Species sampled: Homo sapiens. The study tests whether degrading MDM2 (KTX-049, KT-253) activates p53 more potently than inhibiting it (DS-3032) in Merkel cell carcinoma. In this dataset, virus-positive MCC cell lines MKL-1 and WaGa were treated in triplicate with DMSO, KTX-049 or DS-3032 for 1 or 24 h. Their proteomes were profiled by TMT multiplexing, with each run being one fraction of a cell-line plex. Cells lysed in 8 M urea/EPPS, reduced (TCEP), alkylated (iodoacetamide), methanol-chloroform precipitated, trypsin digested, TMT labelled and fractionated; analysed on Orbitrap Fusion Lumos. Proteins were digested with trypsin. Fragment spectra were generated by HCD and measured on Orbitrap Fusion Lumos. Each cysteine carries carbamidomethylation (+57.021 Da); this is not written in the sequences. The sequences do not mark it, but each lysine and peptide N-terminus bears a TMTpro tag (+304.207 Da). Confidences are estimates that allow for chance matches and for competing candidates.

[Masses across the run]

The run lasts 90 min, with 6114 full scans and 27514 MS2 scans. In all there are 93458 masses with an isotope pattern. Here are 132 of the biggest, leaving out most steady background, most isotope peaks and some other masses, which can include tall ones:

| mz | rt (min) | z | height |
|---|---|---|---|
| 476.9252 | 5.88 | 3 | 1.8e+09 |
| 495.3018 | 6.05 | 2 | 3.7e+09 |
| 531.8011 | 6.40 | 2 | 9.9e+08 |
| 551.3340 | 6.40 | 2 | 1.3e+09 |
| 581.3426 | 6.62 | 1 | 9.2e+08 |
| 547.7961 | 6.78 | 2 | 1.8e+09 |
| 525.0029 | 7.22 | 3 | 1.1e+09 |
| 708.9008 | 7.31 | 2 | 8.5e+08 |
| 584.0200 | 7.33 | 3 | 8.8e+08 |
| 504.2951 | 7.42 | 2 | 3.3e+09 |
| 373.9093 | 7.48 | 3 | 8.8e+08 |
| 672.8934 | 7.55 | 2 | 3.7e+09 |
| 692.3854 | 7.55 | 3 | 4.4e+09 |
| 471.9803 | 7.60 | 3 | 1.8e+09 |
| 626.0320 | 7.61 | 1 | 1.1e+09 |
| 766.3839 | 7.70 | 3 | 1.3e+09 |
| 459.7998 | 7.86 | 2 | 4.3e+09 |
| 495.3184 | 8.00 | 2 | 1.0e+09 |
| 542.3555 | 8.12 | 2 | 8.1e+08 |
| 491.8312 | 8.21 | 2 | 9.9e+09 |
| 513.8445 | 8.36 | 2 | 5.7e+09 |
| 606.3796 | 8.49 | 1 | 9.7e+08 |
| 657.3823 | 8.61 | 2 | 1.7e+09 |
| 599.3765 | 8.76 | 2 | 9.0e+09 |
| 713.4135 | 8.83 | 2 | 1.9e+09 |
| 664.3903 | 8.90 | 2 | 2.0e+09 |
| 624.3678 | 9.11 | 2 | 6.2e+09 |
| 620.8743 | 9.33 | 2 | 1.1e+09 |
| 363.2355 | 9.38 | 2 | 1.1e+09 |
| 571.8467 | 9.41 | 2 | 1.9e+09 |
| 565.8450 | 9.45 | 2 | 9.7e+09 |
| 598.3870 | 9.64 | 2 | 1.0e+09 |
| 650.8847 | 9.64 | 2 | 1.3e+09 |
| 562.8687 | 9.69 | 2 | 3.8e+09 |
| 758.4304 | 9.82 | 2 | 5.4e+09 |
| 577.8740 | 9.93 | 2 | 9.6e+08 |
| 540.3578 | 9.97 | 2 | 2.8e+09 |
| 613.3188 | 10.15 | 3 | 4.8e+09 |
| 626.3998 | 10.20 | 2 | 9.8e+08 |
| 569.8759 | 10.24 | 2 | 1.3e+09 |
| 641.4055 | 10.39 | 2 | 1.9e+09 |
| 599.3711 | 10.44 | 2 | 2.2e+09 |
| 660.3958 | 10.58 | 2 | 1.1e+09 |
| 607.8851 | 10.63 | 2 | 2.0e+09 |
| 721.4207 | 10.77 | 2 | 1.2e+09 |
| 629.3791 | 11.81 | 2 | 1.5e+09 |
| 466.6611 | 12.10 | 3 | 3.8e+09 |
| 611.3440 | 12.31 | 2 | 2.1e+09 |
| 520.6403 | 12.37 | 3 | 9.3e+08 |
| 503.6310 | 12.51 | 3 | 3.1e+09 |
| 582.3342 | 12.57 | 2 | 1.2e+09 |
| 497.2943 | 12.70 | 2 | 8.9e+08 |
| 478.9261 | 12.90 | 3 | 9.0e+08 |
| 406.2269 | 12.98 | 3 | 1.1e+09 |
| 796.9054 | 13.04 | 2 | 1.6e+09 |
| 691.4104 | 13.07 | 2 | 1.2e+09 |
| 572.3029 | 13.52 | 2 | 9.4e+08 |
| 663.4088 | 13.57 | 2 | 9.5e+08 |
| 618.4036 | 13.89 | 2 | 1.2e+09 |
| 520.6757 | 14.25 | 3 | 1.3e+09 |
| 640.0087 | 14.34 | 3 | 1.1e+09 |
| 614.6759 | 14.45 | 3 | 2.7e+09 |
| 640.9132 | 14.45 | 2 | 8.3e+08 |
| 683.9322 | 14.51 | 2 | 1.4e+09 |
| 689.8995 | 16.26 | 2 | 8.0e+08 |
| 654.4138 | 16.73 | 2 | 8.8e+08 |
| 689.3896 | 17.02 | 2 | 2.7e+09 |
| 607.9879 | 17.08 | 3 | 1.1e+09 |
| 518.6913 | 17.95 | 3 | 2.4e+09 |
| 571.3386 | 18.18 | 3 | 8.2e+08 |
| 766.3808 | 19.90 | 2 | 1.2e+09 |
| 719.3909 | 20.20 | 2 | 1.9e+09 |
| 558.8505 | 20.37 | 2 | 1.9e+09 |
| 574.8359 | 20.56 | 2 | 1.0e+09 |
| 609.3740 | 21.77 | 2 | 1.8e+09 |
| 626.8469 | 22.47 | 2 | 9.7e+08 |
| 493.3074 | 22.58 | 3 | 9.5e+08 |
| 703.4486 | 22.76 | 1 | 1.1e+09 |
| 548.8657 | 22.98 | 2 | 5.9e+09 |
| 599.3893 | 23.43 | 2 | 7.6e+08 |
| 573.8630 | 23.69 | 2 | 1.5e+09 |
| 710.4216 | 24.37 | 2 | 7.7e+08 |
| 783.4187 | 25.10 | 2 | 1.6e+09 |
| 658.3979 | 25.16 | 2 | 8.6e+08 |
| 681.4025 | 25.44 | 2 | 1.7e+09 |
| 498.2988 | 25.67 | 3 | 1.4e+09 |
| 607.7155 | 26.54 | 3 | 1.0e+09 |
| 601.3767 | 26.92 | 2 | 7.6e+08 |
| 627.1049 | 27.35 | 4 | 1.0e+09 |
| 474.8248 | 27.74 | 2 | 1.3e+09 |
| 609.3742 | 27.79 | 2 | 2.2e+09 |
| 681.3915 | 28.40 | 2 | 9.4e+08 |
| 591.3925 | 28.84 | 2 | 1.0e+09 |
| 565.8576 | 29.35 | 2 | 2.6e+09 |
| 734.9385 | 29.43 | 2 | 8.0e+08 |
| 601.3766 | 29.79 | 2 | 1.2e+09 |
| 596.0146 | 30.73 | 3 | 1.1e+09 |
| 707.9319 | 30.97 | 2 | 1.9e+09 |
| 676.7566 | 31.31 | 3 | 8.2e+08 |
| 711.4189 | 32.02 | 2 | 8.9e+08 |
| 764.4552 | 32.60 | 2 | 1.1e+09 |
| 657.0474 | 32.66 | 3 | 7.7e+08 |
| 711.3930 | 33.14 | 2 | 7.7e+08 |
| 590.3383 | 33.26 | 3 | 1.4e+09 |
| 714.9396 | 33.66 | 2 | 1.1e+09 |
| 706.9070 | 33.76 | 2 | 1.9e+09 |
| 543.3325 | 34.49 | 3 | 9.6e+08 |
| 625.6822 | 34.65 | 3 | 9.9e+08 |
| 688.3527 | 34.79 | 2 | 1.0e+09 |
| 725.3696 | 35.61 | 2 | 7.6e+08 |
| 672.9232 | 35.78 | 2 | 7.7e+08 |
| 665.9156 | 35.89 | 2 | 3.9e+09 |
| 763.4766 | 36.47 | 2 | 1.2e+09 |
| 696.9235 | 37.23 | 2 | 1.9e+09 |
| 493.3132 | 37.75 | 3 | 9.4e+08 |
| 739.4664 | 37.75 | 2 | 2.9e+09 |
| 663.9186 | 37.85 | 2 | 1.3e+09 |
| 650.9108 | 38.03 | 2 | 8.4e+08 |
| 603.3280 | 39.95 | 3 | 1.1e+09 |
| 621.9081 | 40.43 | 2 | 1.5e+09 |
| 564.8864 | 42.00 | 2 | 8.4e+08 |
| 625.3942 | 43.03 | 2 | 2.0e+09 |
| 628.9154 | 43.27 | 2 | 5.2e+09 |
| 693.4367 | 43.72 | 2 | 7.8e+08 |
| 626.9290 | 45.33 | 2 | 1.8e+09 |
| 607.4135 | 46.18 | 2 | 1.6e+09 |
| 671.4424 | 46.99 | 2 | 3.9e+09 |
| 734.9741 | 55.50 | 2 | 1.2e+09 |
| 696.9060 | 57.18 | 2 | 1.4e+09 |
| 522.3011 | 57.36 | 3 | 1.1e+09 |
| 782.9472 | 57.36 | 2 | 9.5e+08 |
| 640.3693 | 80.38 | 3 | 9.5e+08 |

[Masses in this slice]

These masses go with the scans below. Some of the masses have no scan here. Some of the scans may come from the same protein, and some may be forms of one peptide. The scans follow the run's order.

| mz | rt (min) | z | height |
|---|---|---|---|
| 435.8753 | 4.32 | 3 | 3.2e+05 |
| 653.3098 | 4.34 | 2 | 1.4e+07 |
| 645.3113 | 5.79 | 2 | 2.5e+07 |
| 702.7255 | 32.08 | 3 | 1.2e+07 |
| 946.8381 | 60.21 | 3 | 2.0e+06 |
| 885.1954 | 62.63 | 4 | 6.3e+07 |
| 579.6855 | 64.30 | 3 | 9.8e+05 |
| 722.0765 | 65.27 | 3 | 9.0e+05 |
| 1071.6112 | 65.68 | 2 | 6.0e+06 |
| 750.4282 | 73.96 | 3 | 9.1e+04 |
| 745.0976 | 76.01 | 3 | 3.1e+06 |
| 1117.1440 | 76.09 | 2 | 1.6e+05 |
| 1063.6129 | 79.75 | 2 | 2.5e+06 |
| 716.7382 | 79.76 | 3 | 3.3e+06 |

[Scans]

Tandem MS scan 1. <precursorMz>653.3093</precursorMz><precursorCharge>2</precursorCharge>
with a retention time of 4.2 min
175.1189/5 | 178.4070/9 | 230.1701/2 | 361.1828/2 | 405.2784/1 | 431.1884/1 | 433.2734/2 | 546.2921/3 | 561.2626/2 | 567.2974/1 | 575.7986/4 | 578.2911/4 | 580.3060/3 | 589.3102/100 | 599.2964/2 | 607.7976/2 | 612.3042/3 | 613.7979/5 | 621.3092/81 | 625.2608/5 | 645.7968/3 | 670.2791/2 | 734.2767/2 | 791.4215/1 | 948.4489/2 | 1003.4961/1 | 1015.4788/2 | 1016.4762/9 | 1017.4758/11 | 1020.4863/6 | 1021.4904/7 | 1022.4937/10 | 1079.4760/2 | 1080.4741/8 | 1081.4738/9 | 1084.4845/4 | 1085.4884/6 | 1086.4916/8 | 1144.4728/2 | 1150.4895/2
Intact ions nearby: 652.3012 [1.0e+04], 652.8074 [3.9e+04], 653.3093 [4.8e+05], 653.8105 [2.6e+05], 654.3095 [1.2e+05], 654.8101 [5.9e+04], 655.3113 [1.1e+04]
Labelled peaks: 175.1189 [y1] | 625.2608 [y5] | 433.2734 [b2] | 580.3060 [b3] | 561.2626 [y5-CH4SO] | 791.4215 [b6-CH4SO] | 405.2784 [a2] | 621.3092 [parent-CH4SO++]
Candidate: GAM(+15.99)TSSM(+15.99)ER (prob. 0.90)
From: Myelin expression factor 2 (MYEF2, Q9P2K5)

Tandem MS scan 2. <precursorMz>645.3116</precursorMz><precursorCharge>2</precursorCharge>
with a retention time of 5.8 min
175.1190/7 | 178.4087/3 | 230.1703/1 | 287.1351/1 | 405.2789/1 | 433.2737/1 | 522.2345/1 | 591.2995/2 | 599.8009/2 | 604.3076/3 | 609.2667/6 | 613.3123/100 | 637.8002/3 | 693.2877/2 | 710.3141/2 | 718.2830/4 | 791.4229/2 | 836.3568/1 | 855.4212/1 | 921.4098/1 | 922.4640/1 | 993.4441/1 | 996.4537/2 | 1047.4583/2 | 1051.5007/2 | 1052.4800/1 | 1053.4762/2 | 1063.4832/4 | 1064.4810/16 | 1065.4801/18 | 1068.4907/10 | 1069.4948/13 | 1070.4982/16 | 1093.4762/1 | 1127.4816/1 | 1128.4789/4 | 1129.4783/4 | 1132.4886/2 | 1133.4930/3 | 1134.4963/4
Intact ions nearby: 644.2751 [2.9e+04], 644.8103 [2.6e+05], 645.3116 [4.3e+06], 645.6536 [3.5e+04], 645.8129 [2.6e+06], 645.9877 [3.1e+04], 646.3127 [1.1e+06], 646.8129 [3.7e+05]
Relative to scan 1, this peptide measures about 16.00 Da lighter. Recurring here: scan 1's b2 and y1. Shifted by that mass: that scan's y5 to 609.2667.
Labelled peaks: 175.1190 [y1] | 522.2345 [y4] | 609.2667 [y5] | 710.3141 [y6] | 433.2737 [b2] | 855.4212 [b6] | 287.1351 [y2-NH3] | 693.2877 [y6-NH3] | 791.4229 [b6-CH4SO] | 922.4640 [b7-CH4SO] | 1051.5007 [b8-CH4SO] | 405.2789 [a2] | 613.3123 [parent-CH4SO++]
Candidate: GAM(+15.99)TSSMER (prob. 0.90)
From: Myelin expression factor 2 (MYEF2, Q9P2K5)

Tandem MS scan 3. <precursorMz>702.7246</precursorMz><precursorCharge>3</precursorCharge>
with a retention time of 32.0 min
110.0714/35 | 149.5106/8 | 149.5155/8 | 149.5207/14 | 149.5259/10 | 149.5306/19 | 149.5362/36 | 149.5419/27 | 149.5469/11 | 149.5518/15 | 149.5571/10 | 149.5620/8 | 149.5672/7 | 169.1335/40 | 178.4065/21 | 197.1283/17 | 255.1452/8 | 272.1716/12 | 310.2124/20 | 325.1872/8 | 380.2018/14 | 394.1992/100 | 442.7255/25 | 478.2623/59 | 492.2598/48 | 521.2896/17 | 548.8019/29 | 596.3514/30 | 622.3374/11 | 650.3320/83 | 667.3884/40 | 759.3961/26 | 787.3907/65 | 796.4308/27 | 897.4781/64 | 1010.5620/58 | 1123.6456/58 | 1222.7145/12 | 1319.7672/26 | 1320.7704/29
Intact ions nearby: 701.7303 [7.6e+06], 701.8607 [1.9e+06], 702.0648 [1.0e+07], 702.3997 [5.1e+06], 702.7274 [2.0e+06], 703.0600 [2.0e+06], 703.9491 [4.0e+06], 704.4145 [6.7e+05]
Labelled peaks: 272.1716 [y2] | 596.3514 [y5] | 667.3884 [y6] | 796.4308 [y7] | 897.4781 [y8] | 1010.5620 [y9] | 1123.6456 [y10] | 1222.7145 [y11] | 1319.7672 [y12] | 521.2896 [b2] | 650.3320 [b3] | 787.3907 [b4] | 394.1992 [b4++] | 442.7255 [b5++] | 492.2598 [b6++] | 548.8019 [b7++] | 255.1452 [y2-NH3] | 622.3374 [a3] | 759.3961 [a4] | 169.1335 [internal PV-CO] | 197.1283 [internal PV] | 310.2124 [internal PVL] | 325.1872 [internal PLN] | 110.0714 [imm(H)] | 1320.7704 [y12 M+1]
Candidate: SEEHPVLLTEAPLNPR (prob. 0.99)
From: Alpha-centractin (ACTR1A, P61163)

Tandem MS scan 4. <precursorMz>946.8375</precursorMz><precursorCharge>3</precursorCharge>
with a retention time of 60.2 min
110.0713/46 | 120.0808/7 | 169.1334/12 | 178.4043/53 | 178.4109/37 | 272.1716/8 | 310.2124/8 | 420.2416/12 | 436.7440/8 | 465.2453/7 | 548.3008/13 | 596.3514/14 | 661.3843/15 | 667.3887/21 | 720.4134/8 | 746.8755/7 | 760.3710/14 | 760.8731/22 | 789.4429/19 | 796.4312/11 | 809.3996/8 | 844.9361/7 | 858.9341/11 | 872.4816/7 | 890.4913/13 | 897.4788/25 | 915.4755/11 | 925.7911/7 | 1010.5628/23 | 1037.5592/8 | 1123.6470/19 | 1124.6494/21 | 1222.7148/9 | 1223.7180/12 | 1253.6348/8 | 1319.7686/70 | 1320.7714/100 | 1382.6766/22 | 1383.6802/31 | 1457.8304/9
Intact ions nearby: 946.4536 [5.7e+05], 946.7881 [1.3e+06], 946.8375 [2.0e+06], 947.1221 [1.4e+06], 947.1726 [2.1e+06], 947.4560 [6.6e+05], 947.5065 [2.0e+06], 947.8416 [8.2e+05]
Compared with scan 3, the neutral mass is about 732.34 Da heavier. Recurring here: scan 3's y5, y6, y7, y8, y9, y10, y11 and y12. Moved by the same mass, divided by the ion's charge: that scan's b2 to 1253.6348 (b8 here), b3 to 1382.6766 (b9 here), b4++ to 760.3710 (b10++ here).
Labelled peaks: 272.1716 [y2] | 596.3514 [y5] | 667.3887 [y6] | 796.4312 [y7] | 897.4788 [y8] | 1010.5628 [y9] | 1123.6470 [y10] | 1222.7148 [y11] | 1319.7686 [y12] | 420.2416 [b1] | 548.3008 [b2] | 661.3843 [b3] | 789.4429 [b4] | 890.4913 [b5] | 1037.5592 [b6] | 1253.6348 [b8] | 1382.6766 [b9] | 760.3710 [b10++] | 872.4816 [b5-H2O] | 310.2124 [internal PVL] | 110.0713 [imm(H)] | 120.0808 [imm(F)] | 760.8731 [b10++ M+1] | 1124.6494 [y10 M+1] | 1223.7180 [y11 M+1] | 1320.7714 [y12 M+1] | 1383.6802 [b9 M+1]
Candidate: DQLQTFSEEHPVLLTEAPLNPR (prob. 0.99)
From: Alpha-centractin (ACTR1A, P61163)

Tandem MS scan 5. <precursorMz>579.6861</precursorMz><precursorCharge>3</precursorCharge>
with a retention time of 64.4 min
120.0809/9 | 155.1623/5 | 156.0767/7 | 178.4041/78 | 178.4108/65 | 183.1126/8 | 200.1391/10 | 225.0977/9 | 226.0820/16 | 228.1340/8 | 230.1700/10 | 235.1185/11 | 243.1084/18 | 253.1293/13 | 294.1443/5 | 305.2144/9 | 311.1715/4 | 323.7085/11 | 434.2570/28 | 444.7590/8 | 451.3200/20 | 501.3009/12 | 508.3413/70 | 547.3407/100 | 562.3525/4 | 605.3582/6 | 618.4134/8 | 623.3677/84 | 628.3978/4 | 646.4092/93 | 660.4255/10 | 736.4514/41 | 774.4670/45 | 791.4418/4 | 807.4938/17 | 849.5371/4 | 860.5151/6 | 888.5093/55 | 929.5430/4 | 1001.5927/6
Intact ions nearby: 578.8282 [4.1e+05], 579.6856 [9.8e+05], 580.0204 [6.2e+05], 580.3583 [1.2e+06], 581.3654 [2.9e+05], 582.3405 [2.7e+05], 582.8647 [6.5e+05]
Labelled peaks: 451.3200 [y1] | 508.3413 [y2] | 623.3677 [y3] | 736.4514 [y4] | 849.5371 [y5] | 434.2570 [b1] | 547.3407 [b2] | 646.4092 [b3] | 774.4670 [b4] | 888.5093 [b5] | 1001.5927 [b6] | 605.3582 [y3-H2O] | 628.3978 [b3-H2O] | 618.4134 [a3] | 860.5151 [a5] | 200.1391 [internal VQ-CO] | 228.1340 [internal VQ] | 243.1084 [internal QN] | 305.2144 [intact tag]
Candidate: ELVQNLLDGK (prob. 0.99)
From: Transcription initiation factor TFIID subunit 4 (TAF4, O00268)

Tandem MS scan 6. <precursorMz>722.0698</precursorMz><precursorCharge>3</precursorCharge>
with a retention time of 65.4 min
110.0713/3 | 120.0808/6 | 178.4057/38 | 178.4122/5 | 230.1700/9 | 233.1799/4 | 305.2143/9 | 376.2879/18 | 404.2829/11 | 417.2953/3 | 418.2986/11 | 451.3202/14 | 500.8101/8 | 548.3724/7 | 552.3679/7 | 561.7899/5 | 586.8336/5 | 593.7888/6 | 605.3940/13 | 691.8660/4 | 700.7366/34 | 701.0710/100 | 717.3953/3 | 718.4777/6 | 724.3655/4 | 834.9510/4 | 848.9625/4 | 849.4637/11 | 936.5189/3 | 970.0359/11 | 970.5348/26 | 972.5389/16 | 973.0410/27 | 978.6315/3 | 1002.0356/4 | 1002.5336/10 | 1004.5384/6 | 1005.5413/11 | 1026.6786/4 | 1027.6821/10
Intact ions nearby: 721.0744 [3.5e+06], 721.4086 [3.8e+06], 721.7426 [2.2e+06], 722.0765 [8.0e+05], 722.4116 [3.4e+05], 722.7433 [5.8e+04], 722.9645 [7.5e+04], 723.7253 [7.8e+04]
Labelled peaks: 451.3202 [y1] | 548.3724 [y2] | 605.3940 [y3] | 718.4777 [y4] | 978.6315 [y6] | 586.8336 [y8++] | 404.2829 [b1] | 376.2879 [a1] | 700.7366 [parent-CH4SO+++] | 120.0808 [imm(F)] | 305.2143 [intact tag]
Candidate: VM(+15.99)AGALEGDIFIGPK and a sodium ion in place of a proton (+21.982 Da), position not fixed by the fragments (prob. 0.75); alternatively VM(+15.99)AGALEGDLFIGPK plus a sodium ion in place of a proton (+21.982 Da), site not determined (prob. 0.15)
The sequence fits with Ile and with Leu.
From: Alpha-centractin (ACTR1A, P61163) (or a close relative)

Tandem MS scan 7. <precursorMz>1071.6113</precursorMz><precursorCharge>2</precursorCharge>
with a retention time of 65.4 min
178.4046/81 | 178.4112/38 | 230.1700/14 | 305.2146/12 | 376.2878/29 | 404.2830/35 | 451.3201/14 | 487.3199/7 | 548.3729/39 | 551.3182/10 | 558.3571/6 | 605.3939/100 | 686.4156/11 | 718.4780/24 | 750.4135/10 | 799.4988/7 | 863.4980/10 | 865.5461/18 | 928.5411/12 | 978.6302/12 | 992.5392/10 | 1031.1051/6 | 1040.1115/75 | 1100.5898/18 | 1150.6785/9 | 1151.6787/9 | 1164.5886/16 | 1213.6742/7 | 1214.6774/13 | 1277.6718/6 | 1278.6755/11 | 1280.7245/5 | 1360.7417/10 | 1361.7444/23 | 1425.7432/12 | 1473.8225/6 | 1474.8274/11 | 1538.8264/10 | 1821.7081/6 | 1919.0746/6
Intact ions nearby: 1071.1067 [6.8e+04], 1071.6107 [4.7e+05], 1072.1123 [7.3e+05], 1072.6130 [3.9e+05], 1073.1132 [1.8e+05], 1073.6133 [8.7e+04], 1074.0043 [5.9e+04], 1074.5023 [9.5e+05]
Labelled peaks: 451.3201 [y1] | 548.3729 [y2] | 605.3939 [y3] | 718.4780 [y4] | 865.5461 [y5] | 978.6302 [y6] | 1150.6785 [y8] | 404.2830 [b1] | 551.3182 [b2] | 750.4135 [b5] | 863.4980 [b6] | 992.5392 [b7] | 1164.5886 [b9] | 1277.6718 [b10] | 487.3199 [b2-CH4SO] | 558.3571 [b3-CH4SO] | 686.4156 [b5-CH4SO] | 799.4988 [b6-CH4SO] | 928.5411 [b7-CH4SO] | 1100.5898 [b9-CH4SO] | 1213.6742 [b10-CH4SO] | 1360.7417 [b11-CH4SO] | 1473.8225 [b12-CH4SO] | 376.2878 [a1] | 305.2146 [intact tag] | 1151.6787 [y8 M+1]
Candidate: VM(+15.99)AGALEGDIFIGPK (prob. 0.60); alternatively VM(+15.99)AGALEGDLFIGPK (prob. 0.40)
The sequence fits with Ile and with Leu.
From: Alpha-centractin (ACTR1A, P61163) (or a close relative)

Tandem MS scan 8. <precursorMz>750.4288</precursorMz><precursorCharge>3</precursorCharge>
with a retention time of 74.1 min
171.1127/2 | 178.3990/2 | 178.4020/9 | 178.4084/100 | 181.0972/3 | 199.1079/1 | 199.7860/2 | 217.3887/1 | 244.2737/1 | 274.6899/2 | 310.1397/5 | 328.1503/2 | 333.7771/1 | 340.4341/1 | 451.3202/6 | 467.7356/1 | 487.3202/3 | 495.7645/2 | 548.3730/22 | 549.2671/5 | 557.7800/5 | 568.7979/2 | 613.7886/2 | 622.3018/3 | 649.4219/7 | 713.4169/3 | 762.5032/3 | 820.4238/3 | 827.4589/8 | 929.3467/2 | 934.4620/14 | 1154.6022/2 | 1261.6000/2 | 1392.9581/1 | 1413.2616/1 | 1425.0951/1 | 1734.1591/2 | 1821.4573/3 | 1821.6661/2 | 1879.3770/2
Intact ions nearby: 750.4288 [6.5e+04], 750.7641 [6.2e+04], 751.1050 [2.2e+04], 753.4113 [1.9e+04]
Labelled peaks: 451.3202 [y1] | 548.3730 [y2] | 274.6899 [y2++] | 649.4219 [y3] | 762.5032 [y4] | 820.4238 [b4] | 934.4620 [b5] | 1261.6000 [b8] | 310.1397 [internal PTE-H2O] | 328.1503 [internal PTE]
Candidate: CLP(+15.99)ENPTELLLTPK (prob. 0.70)
From: E3 ubiquitin-protein ligase RNF182 (RNF182, Q8N6D2), if the peptide is right

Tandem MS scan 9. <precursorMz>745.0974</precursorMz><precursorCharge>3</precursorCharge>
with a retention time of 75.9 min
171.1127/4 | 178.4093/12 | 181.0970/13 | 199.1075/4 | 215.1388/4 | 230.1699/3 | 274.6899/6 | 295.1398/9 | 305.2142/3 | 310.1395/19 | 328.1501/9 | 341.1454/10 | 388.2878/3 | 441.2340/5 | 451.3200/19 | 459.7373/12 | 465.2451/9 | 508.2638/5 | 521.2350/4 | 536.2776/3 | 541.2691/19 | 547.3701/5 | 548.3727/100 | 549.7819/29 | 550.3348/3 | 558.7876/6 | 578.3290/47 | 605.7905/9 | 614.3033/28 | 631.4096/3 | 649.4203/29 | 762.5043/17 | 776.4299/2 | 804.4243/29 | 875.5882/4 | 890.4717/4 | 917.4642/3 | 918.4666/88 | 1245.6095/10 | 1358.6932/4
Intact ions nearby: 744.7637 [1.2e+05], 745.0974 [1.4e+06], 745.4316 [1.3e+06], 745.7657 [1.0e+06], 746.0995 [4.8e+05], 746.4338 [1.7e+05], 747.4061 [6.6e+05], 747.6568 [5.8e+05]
Labelled peaks: 451.3200 [y1] | 548.3727 [y2] | 274.6899 [y2++] | 649.4203 [y3] | 762.5043 [y4] | 875.5882 [y5] | 465.2451 [b1] | 578.3290 [b2] | 804.4243 [b4] | 918.4666 [b5] | 1245.6095 [b8] | 1358.6932 [b9] | 631.4096 [y3-H2O] | 550.3348 [a2] | 776.4299 [a4] | 890.4717 [a5] | 171.1127 [internal PT-CO] | 181.0970 [internal PT-H2O] | 199.1075 [internal PT] | 215.1388 [internal LT] | 310.1395 [internal PTE-H2O] | 328.1501 [internal PTE] | 341.1454 [internal PEN] | 441.2340 [internal PTEL] | 305.2142 [intact tag]
Candidate: CLPENPTELLLTPK (prob. 0.99)
From: E3 ubiquitin-protein ligase RNF182 (RNF182, Q8N6D2)

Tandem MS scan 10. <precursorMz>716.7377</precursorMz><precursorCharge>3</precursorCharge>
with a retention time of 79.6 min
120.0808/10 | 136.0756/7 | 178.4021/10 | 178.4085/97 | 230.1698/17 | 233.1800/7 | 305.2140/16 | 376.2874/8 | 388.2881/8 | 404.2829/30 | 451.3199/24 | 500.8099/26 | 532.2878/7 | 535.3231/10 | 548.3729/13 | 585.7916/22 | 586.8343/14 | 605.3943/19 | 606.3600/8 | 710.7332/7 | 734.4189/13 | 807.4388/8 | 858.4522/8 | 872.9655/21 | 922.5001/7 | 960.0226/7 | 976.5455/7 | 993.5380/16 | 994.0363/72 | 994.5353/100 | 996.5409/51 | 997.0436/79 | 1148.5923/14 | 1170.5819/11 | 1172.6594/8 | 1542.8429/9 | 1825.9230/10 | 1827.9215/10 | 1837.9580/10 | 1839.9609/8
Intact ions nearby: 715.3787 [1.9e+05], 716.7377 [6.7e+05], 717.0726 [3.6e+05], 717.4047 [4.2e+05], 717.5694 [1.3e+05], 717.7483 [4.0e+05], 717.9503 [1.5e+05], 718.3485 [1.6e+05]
Labelled peaks: 451.3199 [y1] | 548.3729 [y2] | 605.3943 [y3] | 1172.6594 [y8] | 586.8343 [y8++] | 1542.8429 [y12] | 807.4388 [y13++] | 872.9655 [y14++] | 404.2829 [b1] | 535.3231 [b2] | 606.3600 [b3] | 734.4189 [b5] | 976.5455 [b7] | 1170.5819 [b9] | 376.2874 [a1] | 710.7332 [parent-H2O+++] | 120.0808 [imm(F)] | 305.2140 [intact tag]
Candidate: VMAGALEGDIFIGPK with a sodium ion in place of a proton (+21.982 Da); the site is not settled (prob. 0.75); alternatively VMAGALEGDLFIGPK and a sodium ion in place of a proton (+21.982 Da), position not fixed by the fragments (prob. 0.15)
The sequence fits with Ile and with Leu.
From: Alpha-centractin (ACTR1A, P61163) (or a close relative)

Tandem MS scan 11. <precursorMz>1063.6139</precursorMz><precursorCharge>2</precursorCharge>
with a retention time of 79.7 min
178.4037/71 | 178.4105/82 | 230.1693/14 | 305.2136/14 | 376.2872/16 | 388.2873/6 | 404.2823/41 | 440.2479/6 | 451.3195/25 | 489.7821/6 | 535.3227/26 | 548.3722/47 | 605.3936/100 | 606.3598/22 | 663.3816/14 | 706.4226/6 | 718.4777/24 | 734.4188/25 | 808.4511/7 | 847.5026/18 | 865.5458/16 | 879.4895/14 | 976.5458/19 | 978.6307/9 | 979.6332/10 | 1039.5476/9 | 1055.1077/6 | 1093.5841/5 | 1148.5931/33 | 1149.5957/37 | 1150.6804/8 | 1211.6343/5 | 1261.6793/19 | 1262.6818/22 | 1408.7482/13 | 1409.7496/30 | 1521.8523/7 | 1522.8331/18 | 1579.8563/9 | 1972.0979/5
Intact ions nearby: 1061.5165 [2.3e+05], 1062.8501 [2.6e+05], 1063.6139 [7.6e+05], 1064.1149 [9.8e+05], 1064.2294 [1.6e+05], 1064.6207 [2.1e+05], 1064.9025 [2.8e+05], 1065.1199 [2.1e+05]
Labelled peaks: 451.3195 [y1] | 548.3722 [y2] | 605.3936 [y3] | 718.4777 [y4] | 865.5458 [y5] | 978.6307 [y6] | 1150.6804 [y8] | 404.2823 [b1] | 535.3227 [b2] | 606.3598 [b3] | 663.3816 [b4] | 734.4188 [b5] | 847.5026 [b6] | 976.5458 [b7] | 1148.5931 [b9] | 1261.6793 [b10] | 1408.7482 [b11] | 376.2872 [a1] | 706.4226 [a5] | 1055.1077 [parent-NH3++] | 305.2136 [intact tag] | 979.6332 [y6 M+1] | 1149.5957 [b9 M+1] | 1262.6818 [b10 M+1]
Candidate: VMAGALEGDIFIGPK (prob. 0.60); alternatively VMAGALEGDLFIGPK (prob. 0.40)
The sequence fits with Ile and with Leu.
From: Alpha-centractin (ACTR1A, P61163) (or a close relative)

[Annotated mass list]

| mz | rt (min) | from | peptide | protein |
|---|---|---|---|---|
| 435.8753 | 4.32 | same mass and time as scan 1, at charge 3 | GAM(+15.99)TSSM(+15.99)ER | MYEF2 |
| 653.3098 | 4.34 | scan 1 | GAM(+15.99)TSSM(+15.99)ER | MYEF2 |
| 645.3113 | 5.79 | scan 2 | GAM(+15.99)TSSMER | MYEF2 |
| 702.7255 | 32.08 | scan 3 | SEEHPVLLTEAPLNPR | ACTR1A |
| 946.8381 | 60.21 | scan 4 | DQLQTFSEEHPVLLTEAPLNPR | ACTR1A |
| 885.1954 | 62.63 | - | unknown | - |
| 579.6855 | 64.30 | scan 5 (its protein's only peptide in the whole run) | ELVQNLLDGK | TAF4 (rests on one peptide) |
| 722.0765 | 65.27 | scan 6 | VM(+15.99)AGALEGDIFIGPK with a sodium ion in place of a proton (+21.982 Da); the site is not settled (I or L uncertain) | ACTR1A (or a close relative) |
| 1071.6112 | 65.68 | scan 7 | VM(+15.99)AGALEGDIFIGPK (I or L uncertain) | ACTR1A (or a close relative) |
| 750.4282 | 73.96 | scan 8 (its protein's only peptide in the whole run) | CLP(+15.99)ENPTELLLTPK (uncertain) | RNF182, if the peptide is right (rests on one peptide) |
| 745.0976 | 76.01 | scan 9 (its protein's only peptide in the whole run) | CLPENPTELLLTPK | RNF182 (rests on one peptide) |
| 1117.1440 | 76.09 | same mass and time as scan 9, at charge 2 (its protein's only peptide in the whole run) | CLPENPTELLLTPK | RNF182 (rests on one peptide) |
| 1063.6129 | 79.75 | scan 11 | VMAGALEGDIFIGPK (I or L uncertain) | ACTR1A (or a close relative) |
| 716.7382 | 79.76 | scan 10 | VMAGALEGDIFIGPK with a sodium ion in place of a proton (+21.982 Da) (unlocalised) (I or L uncertain) | ACTR1A (or a close relative) |

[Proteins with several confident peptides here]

- Scans 3, 4, 6, 7, 10 and 11: 3 peptides of Alpha-centractin (ACTR1A, P61163). These scans cover residues 47-61 and 97-118 of its 376 residues. 1 of the peptides could also come from a close relative.